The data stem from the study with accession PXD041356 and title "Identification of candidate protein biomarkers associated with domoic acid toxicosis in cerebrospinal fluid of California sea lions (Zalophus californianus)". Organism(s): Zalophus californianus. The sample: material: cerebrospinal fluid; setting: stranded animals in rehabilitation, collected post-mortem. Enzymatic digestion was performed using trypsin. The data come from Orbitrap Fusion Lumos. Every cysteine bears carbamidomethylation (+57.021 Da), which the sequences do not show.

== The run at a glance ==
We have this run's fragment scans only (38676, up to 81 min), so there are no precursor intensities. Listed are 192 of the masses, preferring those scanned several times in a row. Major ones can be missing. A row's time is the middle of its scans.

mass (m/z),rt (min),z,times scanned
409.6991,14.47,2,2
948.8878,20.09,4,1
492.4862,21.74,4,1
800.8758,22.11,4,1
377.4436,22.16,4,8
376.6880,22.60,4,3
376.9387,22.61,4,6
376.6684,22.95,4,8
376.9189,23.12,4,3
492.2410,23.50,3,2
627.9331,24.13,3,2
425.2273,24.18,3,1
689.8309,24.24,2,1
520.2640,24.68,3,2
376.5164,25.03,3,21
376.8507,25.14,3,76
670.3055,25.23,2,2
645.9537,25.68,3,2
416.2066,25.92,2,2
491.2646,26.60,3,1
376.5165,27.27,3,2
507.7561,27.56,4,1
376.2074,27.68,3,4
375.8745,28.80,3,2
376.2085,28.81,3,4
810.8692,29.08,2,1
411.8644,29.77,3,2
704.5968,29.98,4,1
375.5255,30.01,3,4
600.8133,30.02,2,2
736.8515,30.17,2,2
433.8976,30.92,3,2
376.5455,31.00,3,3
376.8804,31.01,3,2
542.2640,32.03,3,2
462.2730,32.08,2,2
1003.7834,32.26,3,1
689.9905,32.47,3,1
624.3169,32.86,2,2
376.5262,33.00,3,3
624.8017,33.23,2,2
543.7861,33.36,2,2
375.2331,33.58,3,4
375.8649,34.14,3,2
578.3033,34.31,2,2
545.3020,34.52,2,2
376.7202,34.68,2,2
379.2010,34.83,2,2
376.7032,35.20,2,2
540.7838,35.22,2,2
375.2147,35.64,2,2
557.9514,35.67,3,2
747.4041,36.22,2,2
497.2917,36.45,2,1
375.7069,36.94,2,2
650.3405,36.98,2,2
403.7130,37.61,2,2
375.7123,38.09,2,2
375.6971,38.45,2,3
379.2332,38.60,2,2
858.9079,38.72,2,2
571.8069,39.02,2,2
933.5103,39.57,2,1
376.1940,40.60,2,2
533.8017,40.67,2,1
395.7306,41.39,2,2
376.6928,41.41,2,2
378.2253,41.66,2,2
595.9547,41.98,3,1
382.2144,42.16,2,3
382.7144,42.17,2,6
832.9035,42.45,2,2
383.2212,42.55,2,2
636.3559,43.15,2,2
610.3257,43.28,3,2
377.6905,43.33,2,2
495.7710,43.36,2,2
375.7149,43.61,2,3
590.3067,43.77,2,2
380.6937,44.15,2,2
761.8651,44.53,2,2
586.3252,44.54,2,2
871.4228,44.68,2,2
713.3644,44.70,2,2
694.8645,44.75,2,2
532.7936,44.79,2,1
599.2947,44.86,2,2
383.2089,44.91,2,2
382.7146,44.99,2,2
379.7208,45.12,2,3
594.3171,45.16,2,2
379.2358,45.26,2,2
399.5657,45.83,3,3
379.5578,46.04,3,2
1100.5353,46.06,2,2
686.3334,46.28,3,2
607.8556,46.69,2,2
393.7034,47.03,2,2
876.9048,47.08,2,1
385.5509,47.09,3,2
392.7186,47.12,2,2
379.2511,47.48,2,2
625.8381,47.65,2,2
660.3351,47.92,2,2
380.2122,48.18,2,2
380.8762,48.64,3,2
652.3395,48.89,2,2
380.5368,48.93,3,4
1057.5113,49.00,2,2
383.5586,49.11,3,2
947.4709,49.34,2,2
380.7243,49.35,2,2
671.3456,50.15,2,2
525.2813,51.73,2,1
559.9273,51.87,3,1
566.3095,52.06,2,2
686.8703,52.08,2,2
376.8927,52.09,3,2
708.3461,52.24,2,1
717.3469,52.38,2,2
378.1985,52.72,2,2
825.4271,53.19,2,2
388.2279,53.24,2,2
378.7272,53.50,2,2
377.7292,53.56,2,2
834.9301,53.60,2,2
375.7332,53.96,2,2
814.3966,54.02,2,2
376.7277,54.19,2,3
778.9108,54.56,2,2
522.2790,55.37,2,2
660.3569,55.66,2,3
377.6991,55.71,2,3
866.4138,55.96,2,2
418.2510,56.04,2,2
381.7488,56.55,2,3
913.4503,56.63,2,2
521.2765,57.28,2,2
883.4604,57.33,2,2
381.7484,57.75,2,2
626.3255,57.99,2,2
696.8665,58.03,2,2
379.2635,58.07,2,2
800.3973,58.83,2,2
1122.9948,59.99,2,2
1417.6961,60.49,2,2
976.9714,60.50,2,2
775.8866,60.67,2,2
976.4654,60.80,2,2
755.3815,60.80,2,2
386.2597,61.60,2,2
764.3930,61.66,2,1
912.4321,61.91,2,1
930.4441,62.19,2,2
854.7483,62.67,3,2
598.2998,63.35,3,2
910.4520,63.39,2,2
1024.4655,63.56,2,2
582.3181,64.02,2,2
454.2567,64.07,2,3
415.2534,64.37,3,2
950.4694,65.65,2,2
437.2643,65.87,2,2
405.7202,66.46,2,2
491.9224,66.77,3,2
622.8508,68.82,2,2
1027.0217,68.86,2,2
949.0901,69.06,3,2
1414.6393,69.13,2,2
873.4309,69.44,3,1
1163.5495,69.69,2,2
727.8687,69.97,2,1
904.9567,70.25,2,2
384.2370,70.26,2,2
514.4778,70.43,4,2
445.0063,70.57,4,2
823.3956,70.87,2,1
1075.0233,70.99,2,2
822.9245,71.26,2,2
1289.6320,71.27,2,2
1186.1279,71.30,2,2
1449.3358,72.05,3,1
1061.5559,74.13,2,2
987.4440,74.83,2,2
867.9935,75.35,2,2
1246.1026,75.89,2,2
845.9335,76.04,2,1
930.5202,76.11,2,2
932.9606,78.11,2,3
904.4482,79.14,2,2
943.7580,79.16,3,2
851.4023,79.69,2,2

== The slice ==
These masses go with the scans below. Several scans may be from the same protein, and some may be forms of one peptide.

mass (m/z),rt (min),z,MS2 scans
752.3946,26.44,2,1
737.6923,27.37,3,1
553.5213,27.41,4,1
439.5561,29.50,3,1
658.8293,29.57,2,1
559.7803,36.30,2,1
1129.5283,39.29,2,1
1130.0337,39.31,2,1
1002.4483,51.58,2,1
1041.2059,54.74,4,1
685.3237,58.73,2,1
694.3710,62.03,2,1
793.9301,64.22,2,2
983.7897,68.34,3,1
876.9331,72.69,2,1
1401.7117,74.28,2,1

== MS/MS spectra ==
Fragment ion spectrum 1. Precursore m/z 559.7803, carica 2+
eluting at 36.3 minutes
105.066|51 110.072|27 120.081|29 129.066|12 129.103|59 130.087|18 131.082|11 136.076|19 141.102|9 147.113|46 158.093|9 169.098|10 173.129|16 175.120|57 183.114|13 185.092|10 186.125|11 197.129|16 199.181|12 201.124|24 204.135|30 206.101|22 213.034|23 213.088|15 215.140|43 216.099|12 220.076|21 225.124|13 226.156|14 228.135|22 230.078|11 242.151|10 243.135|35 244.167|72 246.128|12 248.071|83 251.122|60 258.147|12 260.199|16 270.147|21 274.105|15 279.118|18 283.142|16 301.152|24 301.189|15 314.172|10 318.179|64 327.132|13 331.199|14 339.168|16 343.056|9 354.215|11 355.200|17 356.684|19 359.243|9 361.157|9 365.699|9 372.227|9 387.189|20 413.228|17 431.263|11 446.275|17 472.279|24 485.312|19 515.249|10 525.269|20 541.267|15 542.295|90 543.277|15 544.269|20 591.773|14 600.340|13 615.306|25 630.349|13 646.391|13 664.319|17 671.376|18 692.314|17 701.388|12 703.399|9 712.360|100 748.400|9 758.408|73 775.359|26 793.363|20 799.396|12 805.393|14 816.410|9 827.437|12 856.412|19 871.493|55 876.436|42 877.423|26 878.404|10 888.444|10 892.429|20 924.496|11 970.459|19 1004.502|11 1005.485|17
Interpretation: SCLSADIQPK
Reliability: 99%
Lower-ranked matches: n/a
Protein: Rho guanine nucleotide exchange factor 33 (ARHGEF33, A0A6J2F661)
Assigned peaks: y1-H2O (129.103); y1-NH3 (130.087); y1 (147.113); a2 (220.076); y2-H2O (226.156); y2 (244.167); b2 (248.071); int. SAD (274.105); y3-H2O (354.215); y3-NH3 (355.200); b3 (361.157); y3 (372.227); int. LSAD (387.189); y4 (485.312); y5 (600.340); y6 (671.376); y7 (758.408); y8 (871.493)

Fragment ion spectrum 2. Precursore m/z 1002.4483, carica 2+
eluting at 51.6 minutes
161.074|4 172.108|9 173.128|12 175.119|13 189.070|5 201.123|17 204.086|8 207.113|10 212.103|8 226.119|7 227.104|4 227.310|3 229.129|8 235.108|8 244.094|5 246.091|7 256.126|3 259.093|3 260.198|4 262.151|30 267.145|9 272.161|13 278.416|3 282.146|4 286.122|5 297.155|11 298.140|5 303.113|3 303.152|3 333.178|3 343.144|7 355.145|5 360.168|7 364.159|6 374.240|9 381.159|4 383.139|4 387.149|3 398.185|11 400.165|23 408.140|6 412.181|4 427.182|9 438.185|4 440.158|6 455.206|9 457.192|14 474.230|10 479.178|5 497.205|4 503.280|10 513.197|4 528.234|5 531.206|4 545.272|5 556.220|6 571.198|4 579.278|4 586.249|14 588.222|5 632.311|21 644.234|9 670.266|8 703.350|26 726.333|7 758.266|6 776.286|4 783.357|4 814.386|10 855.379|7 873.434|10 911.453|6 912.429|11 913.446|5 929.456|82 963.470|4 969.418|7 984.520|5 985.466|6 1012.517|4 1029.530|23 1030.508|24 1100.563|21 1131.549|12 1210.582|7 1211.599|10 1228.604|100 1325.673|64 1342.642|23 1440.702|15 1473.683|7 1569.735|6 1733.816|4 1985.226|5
Interpretation: GMMGPGMNPTTPEAEENLK
Reliability: 99%
Lower-ranked matches: n/a
Protein: Rho guanine nucleotide exchange factor 33 (ARHGEF33, A0A6J2F661)
Assigned peaks: a2 (161.074); b2 (189.070); int. GPG (212.103); y2 (260.198); int. MGP (286.122); int. PEA (298.140); int. GMN (303.113); int. MNP (343.144); y3 (374.240); int. PGMN (400.165); int. PEAE (427.182); y4 (503.280); b6-H2O (513.197); b6 (531.206); int. PEAEE (556.220); b7-H2O (644.234); int. PEAEEN (670.266); y6 (703.350); b8-H2O (758.266); b8 (776.286); y15++ (814.386); y8-H2O (911.453); y8-NH3 (912.429); y8 (929.456); y9 (1030.508); y10 (1131.549); y11-H2O (1210.582); y11-NH3 (1211.599); y11 (1228.604); y12 (1342.642); y13 (1473.683)

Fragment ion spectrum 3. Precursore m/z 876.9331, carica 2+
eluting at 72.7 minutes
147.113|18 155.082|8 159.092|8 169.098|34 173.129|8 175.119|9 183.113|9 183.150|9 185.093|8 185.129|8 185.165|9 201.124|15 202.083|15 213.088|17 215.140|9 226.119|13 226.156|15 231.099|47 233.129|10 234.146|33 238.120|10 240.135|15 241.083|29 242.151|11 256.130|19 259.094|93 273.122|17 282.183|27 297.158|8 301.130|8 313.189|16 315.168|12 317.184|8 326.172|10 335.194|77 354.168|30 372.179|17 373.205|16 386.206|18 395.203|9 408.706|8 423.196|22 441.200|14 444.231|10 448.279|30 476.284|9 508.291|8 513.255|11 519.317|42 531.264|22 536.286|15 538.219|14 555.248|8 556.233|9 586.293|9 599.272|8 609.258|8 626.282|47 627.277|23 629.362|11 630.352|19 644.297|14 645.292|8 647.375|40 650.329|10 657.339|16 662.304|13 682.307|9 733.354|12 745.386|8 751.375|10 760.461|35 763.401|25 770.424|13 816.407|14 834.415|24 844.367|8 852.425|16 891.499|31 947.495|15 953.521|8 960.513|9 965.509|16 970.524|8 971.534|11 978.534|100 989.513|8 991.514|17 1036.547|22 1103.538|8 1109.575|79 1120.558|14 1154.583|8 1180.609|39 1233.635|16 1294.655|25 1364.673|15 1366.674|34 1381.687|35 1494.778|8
Interpretation: EELSNAMSMIQAITSK
Reliability: 99%
Lower-ranked matches: n/a
Protein: Rho guanine nucleotide exchange factor 33 (ARHGEF33, A0A6J2F661)
Assigned peaks: y1 (147.113); int. LS-CO (173.129); int. LS-H2O (183.113); int. AI (185.129); int. LS (201.124); int. SN (202.083); int. IT (215.140); a2 (231.099); y2 (234.146); b2-H2O (241.083); int. IQ (242.151); b2 (259.094); int. SNA (273.122); int. LSN-H2O (297.158); int. IQA (313.189); int. LSN (315.168); y3-H2O (317.184); y3 (335.194); b3-H2O (354.168); b3 (372.179); int. LSNA (386.206); b4-H2O (441.200); int. MIQA (444.231); y4 (448.279); y5 (519.317); b5-H2O (555.248); b5-NH3 (556.233); b6-H2O (626.282); y6-H2O (629.362); y6-NH3 (630.352); b6 (644.297); y6 (647.375); y7 (760.461); y8 (891.499); y9 (978.534); y10 (1109.575); y11 (1180.609); y12 (1294.655); y13-NH3 (1364.673); y13 (1381.687); y14 (1494.778)

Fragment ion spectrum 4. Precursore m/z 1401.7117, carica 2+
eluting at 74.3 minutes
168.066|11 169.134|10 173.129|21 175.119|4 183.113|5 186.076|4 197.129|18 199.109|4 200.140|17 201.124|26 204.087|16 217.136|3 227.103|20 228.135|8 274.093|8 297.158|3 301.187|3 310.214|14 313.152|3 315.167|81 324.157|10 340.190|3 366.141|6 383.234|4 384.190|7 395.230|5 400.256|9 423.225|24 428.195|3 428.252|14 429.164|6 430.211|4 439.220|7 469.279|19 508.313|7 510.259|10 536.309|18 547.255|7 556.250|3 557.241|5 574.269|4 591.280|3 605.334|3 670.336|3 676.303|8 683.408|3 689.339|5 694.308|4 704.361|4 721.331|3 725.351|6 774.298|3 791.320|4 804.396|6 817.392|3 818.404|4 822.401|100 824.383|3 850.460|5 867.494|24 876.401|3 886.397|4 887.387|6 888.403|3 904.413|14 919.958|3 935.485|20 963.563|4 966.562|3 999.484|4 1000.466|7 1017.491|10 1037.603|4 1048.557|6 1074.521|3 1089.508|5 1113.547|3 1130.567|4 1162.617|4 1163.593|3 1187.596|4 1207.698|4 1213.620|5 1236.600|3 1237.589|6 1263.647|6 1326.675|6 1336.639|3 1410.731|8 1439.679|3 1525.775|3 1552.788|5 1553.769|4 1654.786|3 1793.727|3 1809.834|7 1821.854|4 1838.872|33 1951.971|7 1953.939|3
Interpretation: SINIPEPVLPSEDFTNLLPSQAYEK with an M+1 precursor
Reliability: 90%
Lower-ranked matches: n/a
Protein: Rho guanine nucleotide exchange factor 33 (ARHGEF33, A0A6J2F661)
Assigned peaks: int. PV-CO (169.134); a2 (173.129); b2-H2O (183.113); int. PV (197.129); int. PE-CO (199.109); int. IN-CO (200.140); b2 (201.124); int. PE (227.103); int. IN (228.135); b3-H2O (297.158); int. PVL (310.214); int. PSQ (313.152); b3 (315.167); int. PEP (324.157); int. IPE (340.190); int. PSQA (384.190); a4 (400.256); int. PEPV (423.225); b4 (428.252); int. PSED (429.164); y3 (439.220); y4 (510.259); int. PEPVL (536.309); int. PSQAY (547.255); y6 (725.351); y7-H2O (804.396); y7 (822.401); b8 (850.460); y16++ (919.958); y8 (935.485); b9 (963.563); y9 (1048.557); y20-NH3++ (1130.567); y10 (1162.617); y21++ (1187.596); y11 (1263.647); y12 (1410.731); y13 (1525.775); y14 (1654.786); y16-NH3 (1821.854); y16 (1838.872); y17 (1951.971)

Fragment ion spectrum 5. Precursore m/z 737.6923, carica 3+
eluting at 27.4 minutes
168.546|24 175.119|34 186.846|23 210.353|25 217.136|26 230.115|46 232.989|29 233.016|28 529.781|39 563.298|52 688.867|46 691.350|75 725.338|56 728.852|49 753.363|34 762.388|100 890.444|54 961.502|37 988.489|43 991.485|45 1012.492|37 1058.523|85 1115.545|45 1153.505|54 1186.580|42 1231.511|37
Interpretation: TQKEEHGSQAGPAQAQGSPFR
Reliability: 99%
Lower-ranked matches: n/a
Protein: Rho guanine nucleotide exchange factor 33 (ARHGEF33, A0A6J2F661)
Assigned peaks: y1 (175.119); b2 (230.115); y10++ (529.781); y5 (563.298); y6 (691.350); b14++ (725.338); b6 (753.363); y7 (762.388); y8 (890.444); y9 (961.502); y19++ (991.485); y10 (1058.523); y11 (1115.545); b11 (1153.505); y12 (1186.580)

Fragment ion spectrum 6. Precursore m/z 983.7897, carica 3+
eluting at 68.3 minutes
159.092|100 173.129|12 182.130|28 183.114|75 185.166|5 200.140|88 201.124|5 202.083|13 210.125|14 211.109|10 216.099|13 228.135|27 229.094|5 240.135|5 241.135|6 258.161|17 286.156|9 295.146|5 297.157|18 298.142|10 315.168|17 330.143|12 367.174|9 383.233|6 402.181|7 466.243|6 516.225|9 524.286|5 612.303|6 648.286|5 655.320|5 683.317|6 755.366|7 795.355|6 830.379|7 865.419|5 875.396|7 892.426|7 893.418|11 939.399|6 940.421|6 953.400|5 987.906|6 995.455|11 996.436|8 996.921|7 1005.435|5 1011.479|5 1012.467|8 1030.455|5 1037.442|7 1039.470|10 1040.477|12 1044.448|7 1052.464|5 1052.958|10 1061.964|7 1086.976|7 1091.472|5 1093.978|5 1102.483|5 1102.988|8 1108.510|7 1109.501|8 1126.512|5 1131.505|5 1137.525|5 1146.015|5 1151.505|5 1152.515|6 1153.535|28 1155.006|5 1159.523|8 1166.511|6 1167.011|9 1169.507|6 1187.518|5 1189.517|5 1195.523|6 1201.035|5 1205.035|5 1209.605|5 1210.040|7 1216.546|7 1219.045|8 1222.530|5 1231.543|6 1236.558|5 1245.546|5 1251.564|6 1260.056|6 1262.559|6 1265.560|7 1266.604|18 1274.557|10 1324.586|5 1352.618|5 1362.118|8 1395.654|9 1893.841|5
Interpretation: GAPVFSGEVDCTYFFTWDTKYACVK with an M+1 precursor
Reliability: 60%
Lower-ranked matches: n/a
Protein: Cation-independent mannose-6-phosphate receptor (IGF2R, A0A6J2DRJ2), if the peptide is right
Assigned peaks: immonium W (159.092); y15++ (995.455); y16-NH3++ (1044.448); y16++ (1052.958); y17-NH3++ (1093.978); y17++ (1102.483); y17++ iso1 (1102.988); b20-H2O++ (1146.015); y9-NH3 (1153.535); b20++ (1155.006); y18++ (1167.011); y19++ (1195.523); b21++ (1236.558); y22++ (1362.118)

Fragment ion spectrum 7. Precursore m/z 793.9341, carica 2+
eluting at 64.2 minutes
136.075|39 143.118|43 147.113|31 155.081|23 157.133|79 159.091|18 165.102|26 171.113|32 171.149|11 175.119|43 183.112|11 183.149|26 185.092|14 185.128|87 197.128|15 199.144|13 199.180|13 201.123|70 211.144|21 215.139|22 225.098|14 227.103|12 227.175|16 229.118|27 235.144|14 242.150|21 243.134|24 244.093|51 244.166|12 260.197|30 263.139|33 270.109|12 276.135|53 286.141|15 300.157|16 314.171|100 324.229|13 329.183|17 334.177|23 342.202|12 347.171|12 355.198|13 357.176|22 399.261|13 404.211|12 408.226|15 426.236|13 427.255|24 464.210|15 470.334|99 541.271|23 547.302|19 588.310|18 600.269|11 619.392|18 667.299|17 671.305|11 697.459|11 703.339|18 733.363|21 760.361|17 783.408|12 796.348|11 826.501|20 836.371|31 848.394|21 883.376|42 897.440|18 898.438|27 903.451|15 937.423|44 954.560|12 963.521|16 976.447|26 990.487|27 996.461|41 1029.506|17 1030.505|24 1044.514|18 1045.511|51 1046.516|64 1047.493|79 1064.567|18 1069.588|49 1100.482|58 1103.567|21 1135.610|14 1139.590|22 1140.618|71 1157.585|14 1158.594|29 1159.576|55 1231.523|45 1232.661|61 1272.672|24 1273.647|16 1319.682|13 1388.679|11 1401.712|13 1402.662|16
Interpretation: GPLSPATGTADAFIIR
Reliability: 90%
Lower-ranked matches: n/a
Protein: Cation-independent mannose-6-phosphate receptor (IGF2R, A0A6J2DRJ2)
Assigned peaks: b2 (155.081); y1 (175.119); b4 (355.198); y5 (619.392); y9 (963.521); y10 (1064.567); y11 (1135.610); y12 (1232.661); y13 (1319.682)
Probable co-eluting peptide: LAVEALSSLDGDLAGR, charge 2, m/z 793.93; its peaks: b2 (185.128); y6 (588.310); y7 (703.339); y9 (903.451); y10 (990.487); y11 (1103.567)

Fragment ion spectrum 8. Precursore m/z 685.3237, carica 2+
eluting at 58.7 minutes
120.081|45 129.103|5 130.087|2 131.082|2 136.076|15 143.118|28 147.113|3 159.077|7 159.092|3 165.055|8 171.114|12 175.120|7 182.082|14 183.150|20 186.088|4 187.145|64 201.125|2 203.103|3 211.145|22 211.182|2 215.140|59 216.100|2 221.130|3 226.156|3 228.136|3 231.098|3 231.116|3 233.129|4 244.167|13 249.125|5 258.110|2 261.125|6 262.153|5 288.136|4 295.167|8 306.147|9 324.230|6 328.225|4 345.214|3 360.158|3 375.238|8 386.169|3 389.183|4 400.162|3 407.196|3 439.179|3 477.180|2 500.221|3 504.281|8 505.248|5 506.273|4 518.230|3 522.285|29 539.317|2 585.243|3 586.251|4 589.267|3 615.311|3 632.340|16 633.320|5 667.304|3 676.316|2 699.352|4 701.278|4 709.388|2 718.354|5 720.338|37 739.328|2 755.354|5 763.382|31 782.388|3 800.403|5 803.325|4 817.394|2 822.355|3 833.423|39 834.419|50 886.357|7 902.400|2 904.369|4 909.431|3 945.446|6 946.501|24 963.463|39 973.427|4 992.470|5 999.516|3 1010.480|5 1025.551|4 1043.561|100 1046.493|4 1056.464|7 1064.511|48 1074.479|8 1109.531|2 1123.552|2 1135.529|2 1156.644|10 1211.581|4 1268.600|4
Interpretation: TGFTEAMQELSR
Reliability: 99%
Lower-ranked matches: n/a
Protein: Rho guanine nucleotide exchange factor 33 (ARHGEF33, A0A6J2F661)
Assigned peaks: immonium F (120.081); a2 (131.082); b2 (159.077); y1 (175.120); y2 (262.153); b3-H2O (288.136); b3 (306.147); y3 (375.238); b4-H2O (389.183); b4 (407.196); y4 (504.281); b5-H2O (518.230); b6-H2O (589.267); y5-NH3 (615.311); y5 (632.340); y6 (763.382); y7-NH3 (817.394); y7 (834.419); y8-H2O (945.446); y8 (963.463); y9-H2O (1046.493); y9 (1064.511); y10 (1211.581); y11 (1268.600)
Probable co-eluting peptide: TIIPLISQCTPK, charge 2, m/z 685.89; its peaks: y1 (147.113); b2 (215.140); y2 (244.167); b3 (328.225); y3 (345.214); y4 (505.248); y6 (720.338); y7 (833.423); y9 (1043.561); y10 (1156.644)

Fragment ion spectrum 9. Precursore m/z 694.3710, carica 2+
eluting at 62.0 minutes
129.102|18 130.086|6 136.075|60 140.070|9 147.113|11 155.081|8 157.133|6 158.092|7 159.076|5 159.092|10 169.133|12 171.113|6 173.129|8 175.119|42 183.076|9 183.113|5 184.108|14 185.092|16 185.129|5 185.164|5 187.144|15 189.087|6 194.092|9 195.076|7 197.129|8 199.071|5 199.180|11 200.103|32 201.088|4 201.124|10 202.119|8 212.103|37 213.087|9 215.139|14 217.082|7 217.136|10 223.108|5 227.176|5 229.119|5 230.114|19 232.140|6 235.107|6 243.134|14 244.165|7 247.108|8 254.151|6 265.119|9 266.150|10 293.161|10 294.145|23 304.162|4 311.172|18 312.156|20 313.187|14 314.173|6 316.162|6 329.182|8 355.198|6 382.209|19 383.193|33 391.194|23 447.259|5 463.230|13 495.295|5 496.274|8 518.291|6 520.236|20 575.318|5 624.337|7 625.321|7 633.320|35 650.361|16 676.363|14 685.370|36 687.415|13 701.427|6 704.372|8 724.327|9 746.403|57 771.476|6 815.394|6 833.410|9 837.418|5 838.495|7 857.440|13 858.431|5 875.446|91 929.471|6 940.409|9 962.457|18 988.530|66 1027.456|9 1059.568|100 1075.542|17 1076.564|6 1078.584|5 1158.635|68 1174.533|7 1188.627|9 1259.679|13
Interpretation: QTVALELLESER
Reliability: 90%
Lower-ranked matches: n/a
Protein: Rho guanine nucleotide exchange factor 33 (ARHGEF33, A0A6J2F661)
Assigned peaks: int. AL-CO (157.133); y1-NH3 (158.092); int. VA (171.113); int. TV-CO (173.129); y1 (175.119); int. TV-H2O (183.113); int. AL (185.129); int. ES-CO (189.087); int. ES-H2O (199.071); int. LL-CO (199.180); int. TV (201.124); a2 (202.119); b2-H2O (212.103); b2-NH3 (213.087); int. LE-CO (215.139); int. ES (217.082); int. LL (227.176); b2 (230.114); int. LE (243.134); y2 (304.162); b3-H2O (311.172); b3-NH3 (312.156); int. ALE (314.173); b3 (329.182); b4-H2O (382.209); b4-NH3 (383.193); y3 (391.194); b5-H2O (495.295); b5-NH3 (496.274); y4 (520.236); b6-H2O (624.337); b6-NH3 (625.321); y5 (633.320); parent-H2O++ (685.370); y6 (746.403); y7-H2O (857.440); y7 (875.446); y8 (988.530); y9 (1059.568); y10 (1158.635); y11 (1259.679)

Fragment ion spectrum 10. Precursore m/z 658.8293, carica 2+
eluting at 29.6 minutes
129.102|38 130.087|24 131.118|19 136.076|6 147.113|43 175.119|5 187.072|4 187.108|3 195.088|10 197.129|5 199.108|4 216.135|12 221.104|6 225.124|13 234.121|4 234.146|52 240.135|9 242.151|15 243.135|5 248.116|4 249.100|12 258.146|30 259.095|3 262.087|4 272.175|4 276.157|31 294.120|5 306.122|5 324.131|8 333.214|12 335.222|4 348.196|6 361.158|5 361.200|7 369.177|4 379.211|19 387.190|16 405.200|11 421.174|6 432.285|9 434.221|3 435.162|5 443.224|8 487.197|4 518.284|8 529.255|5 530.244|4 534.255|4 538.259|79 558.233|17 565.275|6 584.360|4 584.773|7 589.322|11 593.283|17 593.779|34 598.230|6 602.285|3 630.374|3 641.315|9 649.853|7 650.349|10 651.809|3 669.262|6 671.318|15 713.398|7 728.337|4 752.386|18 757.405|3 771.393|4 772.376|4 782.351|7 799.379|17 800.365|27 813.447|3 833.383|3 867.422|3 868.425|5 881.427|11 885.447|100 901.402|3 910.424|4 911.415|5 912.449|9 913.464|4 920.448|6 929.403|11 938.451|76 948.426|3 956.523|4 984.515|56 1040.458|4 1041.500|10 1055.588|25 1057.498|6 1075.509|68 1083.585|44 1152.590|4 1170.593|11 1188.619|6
Interpretation: IQHGEYALEEK
Reliability: 99%
Lower-ranked matches: n/a
Protein: Rho guanine nucleotide exchange factor 33 (ARHGEF33, A0A6J2F661)
Assigned peaks: y1-H2O (129.102); y1-NH3 (130.087); immonium Y (136.076); y1 (147.113); int. GE (187.072); int. HG (195.088); b2-NH3 (225.124); b2 (242.151); int. LE (243.135); y2-H2O (258.146); int. EE (259.095); y2 (276.157); int. HGE-H2O (306.122); int. HGE (324.131); int. YAL (348.196); b3-H2O (361.200); b3 (379.211); y3-H2O (387.190); y3 (405.200); int. GEYA (421.174); int. HGEY (487.197); y4 (518.284); y9-H2O++ (529.255); y9++ (538.259); b5 (565.275); y5 (589.322); y10-H2O++ (593.283); y10-NH3++ (593.779); y10++ (602.285); b6 (728.337); y6 (752.386); b7-NH3 (782.351); b7 (799.379); y7 (881.427); y8 (938.451); b9 (1041.500); y9-H2O (1057.498); y9 (1075.509)
Probable co-eluting peptide: RVLNTEGDVVSK, charge 2, m/z 658.86; its peaks: y2 (234.146); y3 (333.214); y4 (432.285); b6 (713.398); b8 (885.447); b9 (984.515); b10 (1083.585)

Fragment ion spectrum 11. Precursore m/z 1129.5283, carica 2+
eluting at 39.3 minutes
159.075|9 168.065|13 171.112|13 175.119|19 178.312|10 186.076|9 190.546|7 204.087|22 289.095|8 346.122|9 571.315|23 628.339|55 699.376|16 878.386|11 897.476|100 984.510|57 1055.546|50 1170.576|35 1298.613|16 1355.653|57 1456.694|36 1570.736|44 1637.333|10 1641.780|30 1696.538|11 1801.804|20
Interpretation: GLASQCANTGQDASPTAGPEAVR
Reliability: 99%
Lower-ranked matches: n/a
Protein: Rho guanine nucleotide exchange factor 33 (ARHGEF33, A0A6J2F661)
Assigned peaks: int. AS (159.075); b2 (171.112); y1 (175.119); int. QC (289.095); y5 (571.315); y6 (628.339); y7 (699.376); y9 (897.476); y10 (984.510); y11 (1055.546); y12 (1170.576); y13 (1298.613); y14 (1355.653); y15 (1456.694); y16 (1570.736); y17 (1641.780); y18 (1801.804)

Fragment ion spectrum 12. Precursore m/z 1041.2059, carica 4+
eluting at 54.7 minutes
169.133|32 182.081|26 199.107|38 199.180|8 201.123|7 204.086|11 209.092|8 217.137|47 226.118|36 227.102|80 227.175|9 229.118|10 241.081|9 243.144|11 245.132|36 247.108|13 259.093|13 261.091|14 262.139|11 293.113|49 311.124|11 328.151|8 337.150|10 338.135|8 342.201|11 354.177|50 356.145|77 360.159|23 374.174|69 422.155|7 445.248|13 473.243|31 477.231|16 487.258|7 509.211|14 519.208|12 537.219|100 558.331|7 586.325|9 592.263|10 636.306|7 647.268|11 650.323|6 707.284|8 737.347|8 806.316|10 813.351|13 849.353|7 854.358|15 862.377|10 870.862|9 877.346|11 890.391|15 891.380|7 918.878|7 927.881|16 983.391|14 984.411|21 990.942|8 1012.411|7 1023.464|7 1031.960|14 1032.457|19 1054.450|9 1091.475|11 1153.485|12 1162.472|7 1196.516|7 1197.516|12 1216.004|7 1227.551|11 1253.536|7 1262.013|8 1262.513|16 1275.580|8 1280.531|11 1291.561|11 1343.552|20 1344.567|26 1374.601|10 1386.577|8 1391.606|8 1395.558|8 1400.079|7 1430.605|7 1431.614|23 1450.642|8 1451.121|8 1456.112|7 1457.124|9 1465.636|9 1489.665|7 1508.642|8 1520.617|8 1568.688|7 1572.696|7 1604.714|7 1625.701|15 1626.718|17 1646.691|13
Interpretation: LMEVLYASEEHEGHPEEPEAEEQVHDQ[Deamidated]QPQQPEEY
Reliability: 30%
Lower-ranked matches: LMEVLYASEEHEGHPEEPEAEEQVHDQQ[Deamidated]PQQPEEY (20%); LMEVLYASEEHEGHPEEPEAEEQ[Deamidated]VHDQQPQQPEEY (20%); LMEVLYASEEHEGHPEEPEAEEQVHDQQPQQPEEY with an M+1 precursor (5%)
Protein: Microtubule-associated protein RP/EB family member 2 (MAPRE2, A0A6J2BIP6), if the peptide is right
Assigned peaks for the leading candidate: y1 (182.081); a2 (217.137); b2 (245.132); y2-H2O (293.113); y2 (311.124); int. PEE-H2O (338.135); int. EVL (342.201); int. QPQ (354.177); int. PEE (356.145); int. MEV (360.159); b3 (374.174); y3-H2O (422.155); a4 (445.248); b4 (473.243); y4-H2O (519.208); y4 (537.219); a5 (558.331); b5 (586.325); y5-H2O (647.268); b14++ (813.351); y7 (890.391); b17++ (990.942); y18++ (1091.475); y10 (1262.513); y24++ (1430.605); b25++ (1450.642); b27++ (1572.696); b14 (1625.701); y13 (1626.718)

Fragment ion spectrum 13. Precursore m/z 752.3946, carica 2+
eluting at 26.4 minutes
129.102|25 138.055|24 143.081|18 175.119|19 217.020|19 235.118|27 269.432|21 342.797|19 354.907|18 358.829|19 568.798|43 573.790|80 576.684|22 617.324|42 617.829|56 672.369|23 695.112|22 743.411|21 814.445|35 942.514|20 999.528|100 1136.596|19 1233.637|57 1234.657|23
Interpretation: AAQPHGQAAAAAAAAAR
Reliability: 99%
Lower-ranked matches: n/a
Protein: Rho guanine nucleotide exchange factor 33 (ARHGEF33, A0A6J2F661)
Assigned peaks: b2 (143.081); y1 (175.119); int. PH (235.118); y13++ (568.798); y14++ (617.324); y14++ iso1 (617.829); y8 (672.369); y9 (743.411); y10 (814.445); y11 (942.514); y12 (999.528); y13 (1136.596); y14 (1233.637)

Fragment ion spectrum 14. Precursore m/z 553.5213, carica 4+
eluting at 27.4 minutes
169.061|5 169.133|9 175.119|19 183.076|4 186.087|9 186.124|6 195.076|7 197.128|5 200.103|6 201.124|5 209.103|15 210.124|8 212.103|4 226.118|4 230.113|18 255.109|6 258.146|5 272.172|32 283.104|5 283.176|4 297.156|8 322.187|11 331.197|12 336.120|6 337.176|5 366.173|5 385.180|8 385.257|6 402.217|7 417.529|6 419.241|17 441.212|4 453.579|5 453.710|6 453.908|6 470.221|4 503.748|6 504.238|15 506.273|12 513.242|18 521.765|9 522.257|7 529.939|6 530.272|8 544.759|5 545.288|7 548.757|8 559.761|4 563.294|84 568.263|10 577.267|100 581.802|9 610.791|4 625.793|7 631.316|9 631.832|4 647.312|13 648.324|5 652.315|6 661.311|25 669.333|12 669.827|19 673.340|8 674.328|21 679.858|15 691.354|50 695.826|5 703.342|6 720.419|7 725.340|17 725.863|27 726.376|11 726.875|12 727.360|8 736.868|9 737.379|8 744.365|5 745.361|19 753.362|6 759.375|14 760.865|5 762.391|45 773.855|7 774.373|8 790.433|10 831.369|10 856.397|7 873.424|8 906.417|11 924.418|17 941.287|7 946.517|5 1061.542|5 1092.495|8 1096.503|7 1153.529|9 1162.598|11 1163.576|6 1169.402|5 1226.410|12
Same neutral mass as scan 5, at another charge and at about the same time. The peaks in common include scan 5's b2, b11, b14++, y1, y5, y6 and y7.
Interpretation: TQKEEHGSQAGPAQAQGSPFR
Reliability: 99%
Lower-ranked matches: n/a
Protein: Rho guanine nucleotide exchange factor 33 (ARHGEF33, A0A6J2F661)
Assigned peaks: y1 (175.119); int. QG (186.087); int. QA (200.103); y3++ (210.124); b2-H2O (212.103); int. AGP (226.118); b2 (230.113); int. KE (258.146); int. PAQ (297.156); y2 (322.187); y6-H2O++ (337.176); b10+++ (366.173); b11+++ (385.180); y3-NH3 (402.217); b12+++ (417.529); y3 (419.241); b13+++ (441.212); b4-NH3 (470.221); y4 (506.273); b9++ (513.242); y5-H2O (545.288); b10++ (548.757); y5 (563.294); b11-H2O++ (568.263); b11++ (577.267); b12++ (625.793); b13++ (661.311); y6-H2O (673.340); y6-NH3 (674.328); y6 (691.354); b14++ (725.340); y7-NH3 (745.361); b15++ (760.865); y7 (762.391); y8-NH3 (873.424); b10 (1096.503); b11 (1153.529)

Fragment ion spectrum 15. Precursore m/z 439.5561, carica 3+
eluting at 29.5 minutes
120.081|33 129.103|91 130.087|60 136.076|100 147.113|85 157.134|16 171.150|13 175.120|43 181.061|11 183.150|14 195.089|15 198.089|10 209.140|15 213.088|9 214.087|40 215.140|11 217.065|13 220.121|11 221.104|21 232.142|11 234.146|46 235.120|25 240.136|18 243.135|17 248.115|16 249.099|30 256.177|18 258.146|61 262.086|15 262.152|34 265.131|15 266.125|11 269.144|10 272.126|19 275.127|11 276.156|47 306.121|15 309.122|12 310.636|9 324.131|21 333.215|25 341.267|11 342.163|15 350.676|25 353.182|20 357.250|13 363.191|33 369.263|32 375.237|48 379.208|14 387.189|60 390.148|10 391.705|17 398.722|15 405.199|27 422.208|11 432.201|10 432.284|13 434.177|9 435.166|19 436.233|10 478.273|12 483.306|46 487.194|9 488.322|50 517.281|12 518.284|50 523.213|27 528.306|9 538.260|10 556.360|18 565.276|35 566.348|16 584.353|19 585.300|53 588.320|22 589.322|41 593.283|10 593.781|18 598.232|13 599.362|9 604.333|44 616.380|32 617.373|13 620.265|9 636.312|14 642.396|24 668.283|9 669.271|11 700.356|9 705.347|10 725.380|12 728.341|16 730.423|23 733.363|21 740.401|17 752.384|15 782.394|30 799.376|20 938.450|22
Same neutral mass as scan 10, at another charge and at about the same time. Recurring here: that scan's y1, y2, y3, y4, y5, y6, y8 and y9++.
Interpretation: IQHGEYALEEK
Reliability: 99%
Lower-ranked matches: n/a
Protein: Rho guanine nucleotide exchange factor 33 (ARHGEF33, A0A6J2F661)
Assigned peaks: y1-H2O (129.103); y1-NH3 (130.087); immonium Y (136.076); y1 (147.113); y2-H2O (258.146); y2 (276.156); int. HGE-H2O (306.121); int. HGE (324.131); b3 (379.208); y3-H2O (387.189); y3 (405.199); b4 (436.233); int. HGEY (487.194); y4 (518.284); y9++ (538.260); b5 (565.276); y5 (589.322); y10-H2O++ (593.283); y10-NH3++ (593.781); b6 (728.341); y6 (752.384); b7 (799.376); y8 (938.450)

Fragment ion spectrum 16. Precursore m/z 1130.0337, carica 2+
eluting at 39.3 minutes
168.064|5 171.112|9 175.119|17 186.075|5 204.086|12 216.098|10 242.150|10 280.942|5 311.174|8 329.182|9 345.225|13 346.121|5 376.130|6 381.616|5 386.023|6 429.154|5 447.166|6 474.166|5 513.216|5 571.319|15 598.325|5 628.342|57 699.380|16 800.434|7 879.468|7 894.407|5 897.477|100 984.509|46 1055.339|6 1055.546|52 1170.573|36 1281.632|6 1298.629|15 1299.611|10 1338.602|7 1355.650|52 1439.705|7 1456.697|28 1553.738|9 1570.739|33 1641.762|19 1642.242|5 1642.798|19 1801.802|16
Interpretation: GLASQCANTGQDASPTAGPEAVR with an M+1 precursor
Reliability: 99%
Lower-ranked matches: n/a
Protein: Rho guanine nucleotide exchange factor 33 (ARHGEF33, A0A6J2F661)
Assigned peaks: b2 (171.112); y1 (175.119); int. SQ (216.098); b3 (242.150); b4-H2O (311.174); b4 (329.182); y3 (345.225); int. SQC (376.130); int. ASQC (447.166); y5 (571.319); y6 (628.342); y7 (699.380); y8 (800.434); y9-H2O (879.468); y9 (897.477); y10 (984.509); y11 (1055.546); y12 (1170.573); y13 (1298.629); y14 (1355.650); y15 (1456.697); y16 (1570.739); y17 (1641.762); y18 (1801.802)

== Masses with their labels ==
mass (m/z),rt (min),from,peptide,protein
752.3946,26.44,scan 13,AAQPHGQAAAAAAAAAR,ARHGEF33
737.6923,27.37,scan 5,TQKEEHGSQAGPAQAQGSPFR,ARHGEF33
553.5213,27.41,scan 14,TQKEEHGSQAGPAQAQGSPFR,ARHGEF33
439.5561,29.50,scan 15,IQHGEYALEEK,ARHGEF33
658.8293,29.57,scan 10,IQHGEYALEEK,ARHGEF33
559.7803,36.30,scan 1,SCLSADIQPK,ARHGEF33
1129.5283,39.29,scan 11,GLASQCANTGQDASPTAGPEAVR,ARHGEF33
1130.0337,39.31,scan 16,GLASQCANTGQDASPTAGPEAVR with an M+1 precursor,ARHGEF33
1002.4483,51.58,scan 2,GMMGPGMNPTTPEAEENLK,ARHGEF33
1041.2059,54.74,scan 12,LMEVLYASEEHEGHPEEPEAEEQVHDQ[Deamidated]QPQQPEEY (only a guess),"MAPRE2, if the peptide is right"
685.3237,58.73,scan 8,TGFTEAMQELSR,ARHGEF33
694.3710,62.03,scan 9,QTVALELLESER,ARHGEF33
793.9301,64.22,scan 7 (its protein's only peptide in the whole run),GPLSPATGTADAFIIR,IGF2R (rests on one peptide)
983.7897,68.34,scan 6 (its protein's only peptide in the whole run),GAPVFSGEVDCTYFFTWDTKYACVK with an M+1 precursor (uncertain),"IGF2R, if the peptide is right (rests on one peptide)"
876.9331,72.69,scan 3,EELSNAMSMIQAITSK,ARHGEF33
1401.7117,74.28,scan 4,SINIPEPVLPSEDFTNLLPSQAYEK with an M+1 precursor,ARHGEF33

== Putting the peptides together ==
- Scans 1, 2, 3, 4, 5, 8, 9, 10, 11, 13, 14, 15 and 16: 10 peptides of Rho guanine nucleotide exchange factor 33 (ARHGEF33, A0A6J2F661). These scans cover residues 35-57, 81-96, 123-168, 184-212, 267-278, 466-488 and 743-759 of its 872 residues.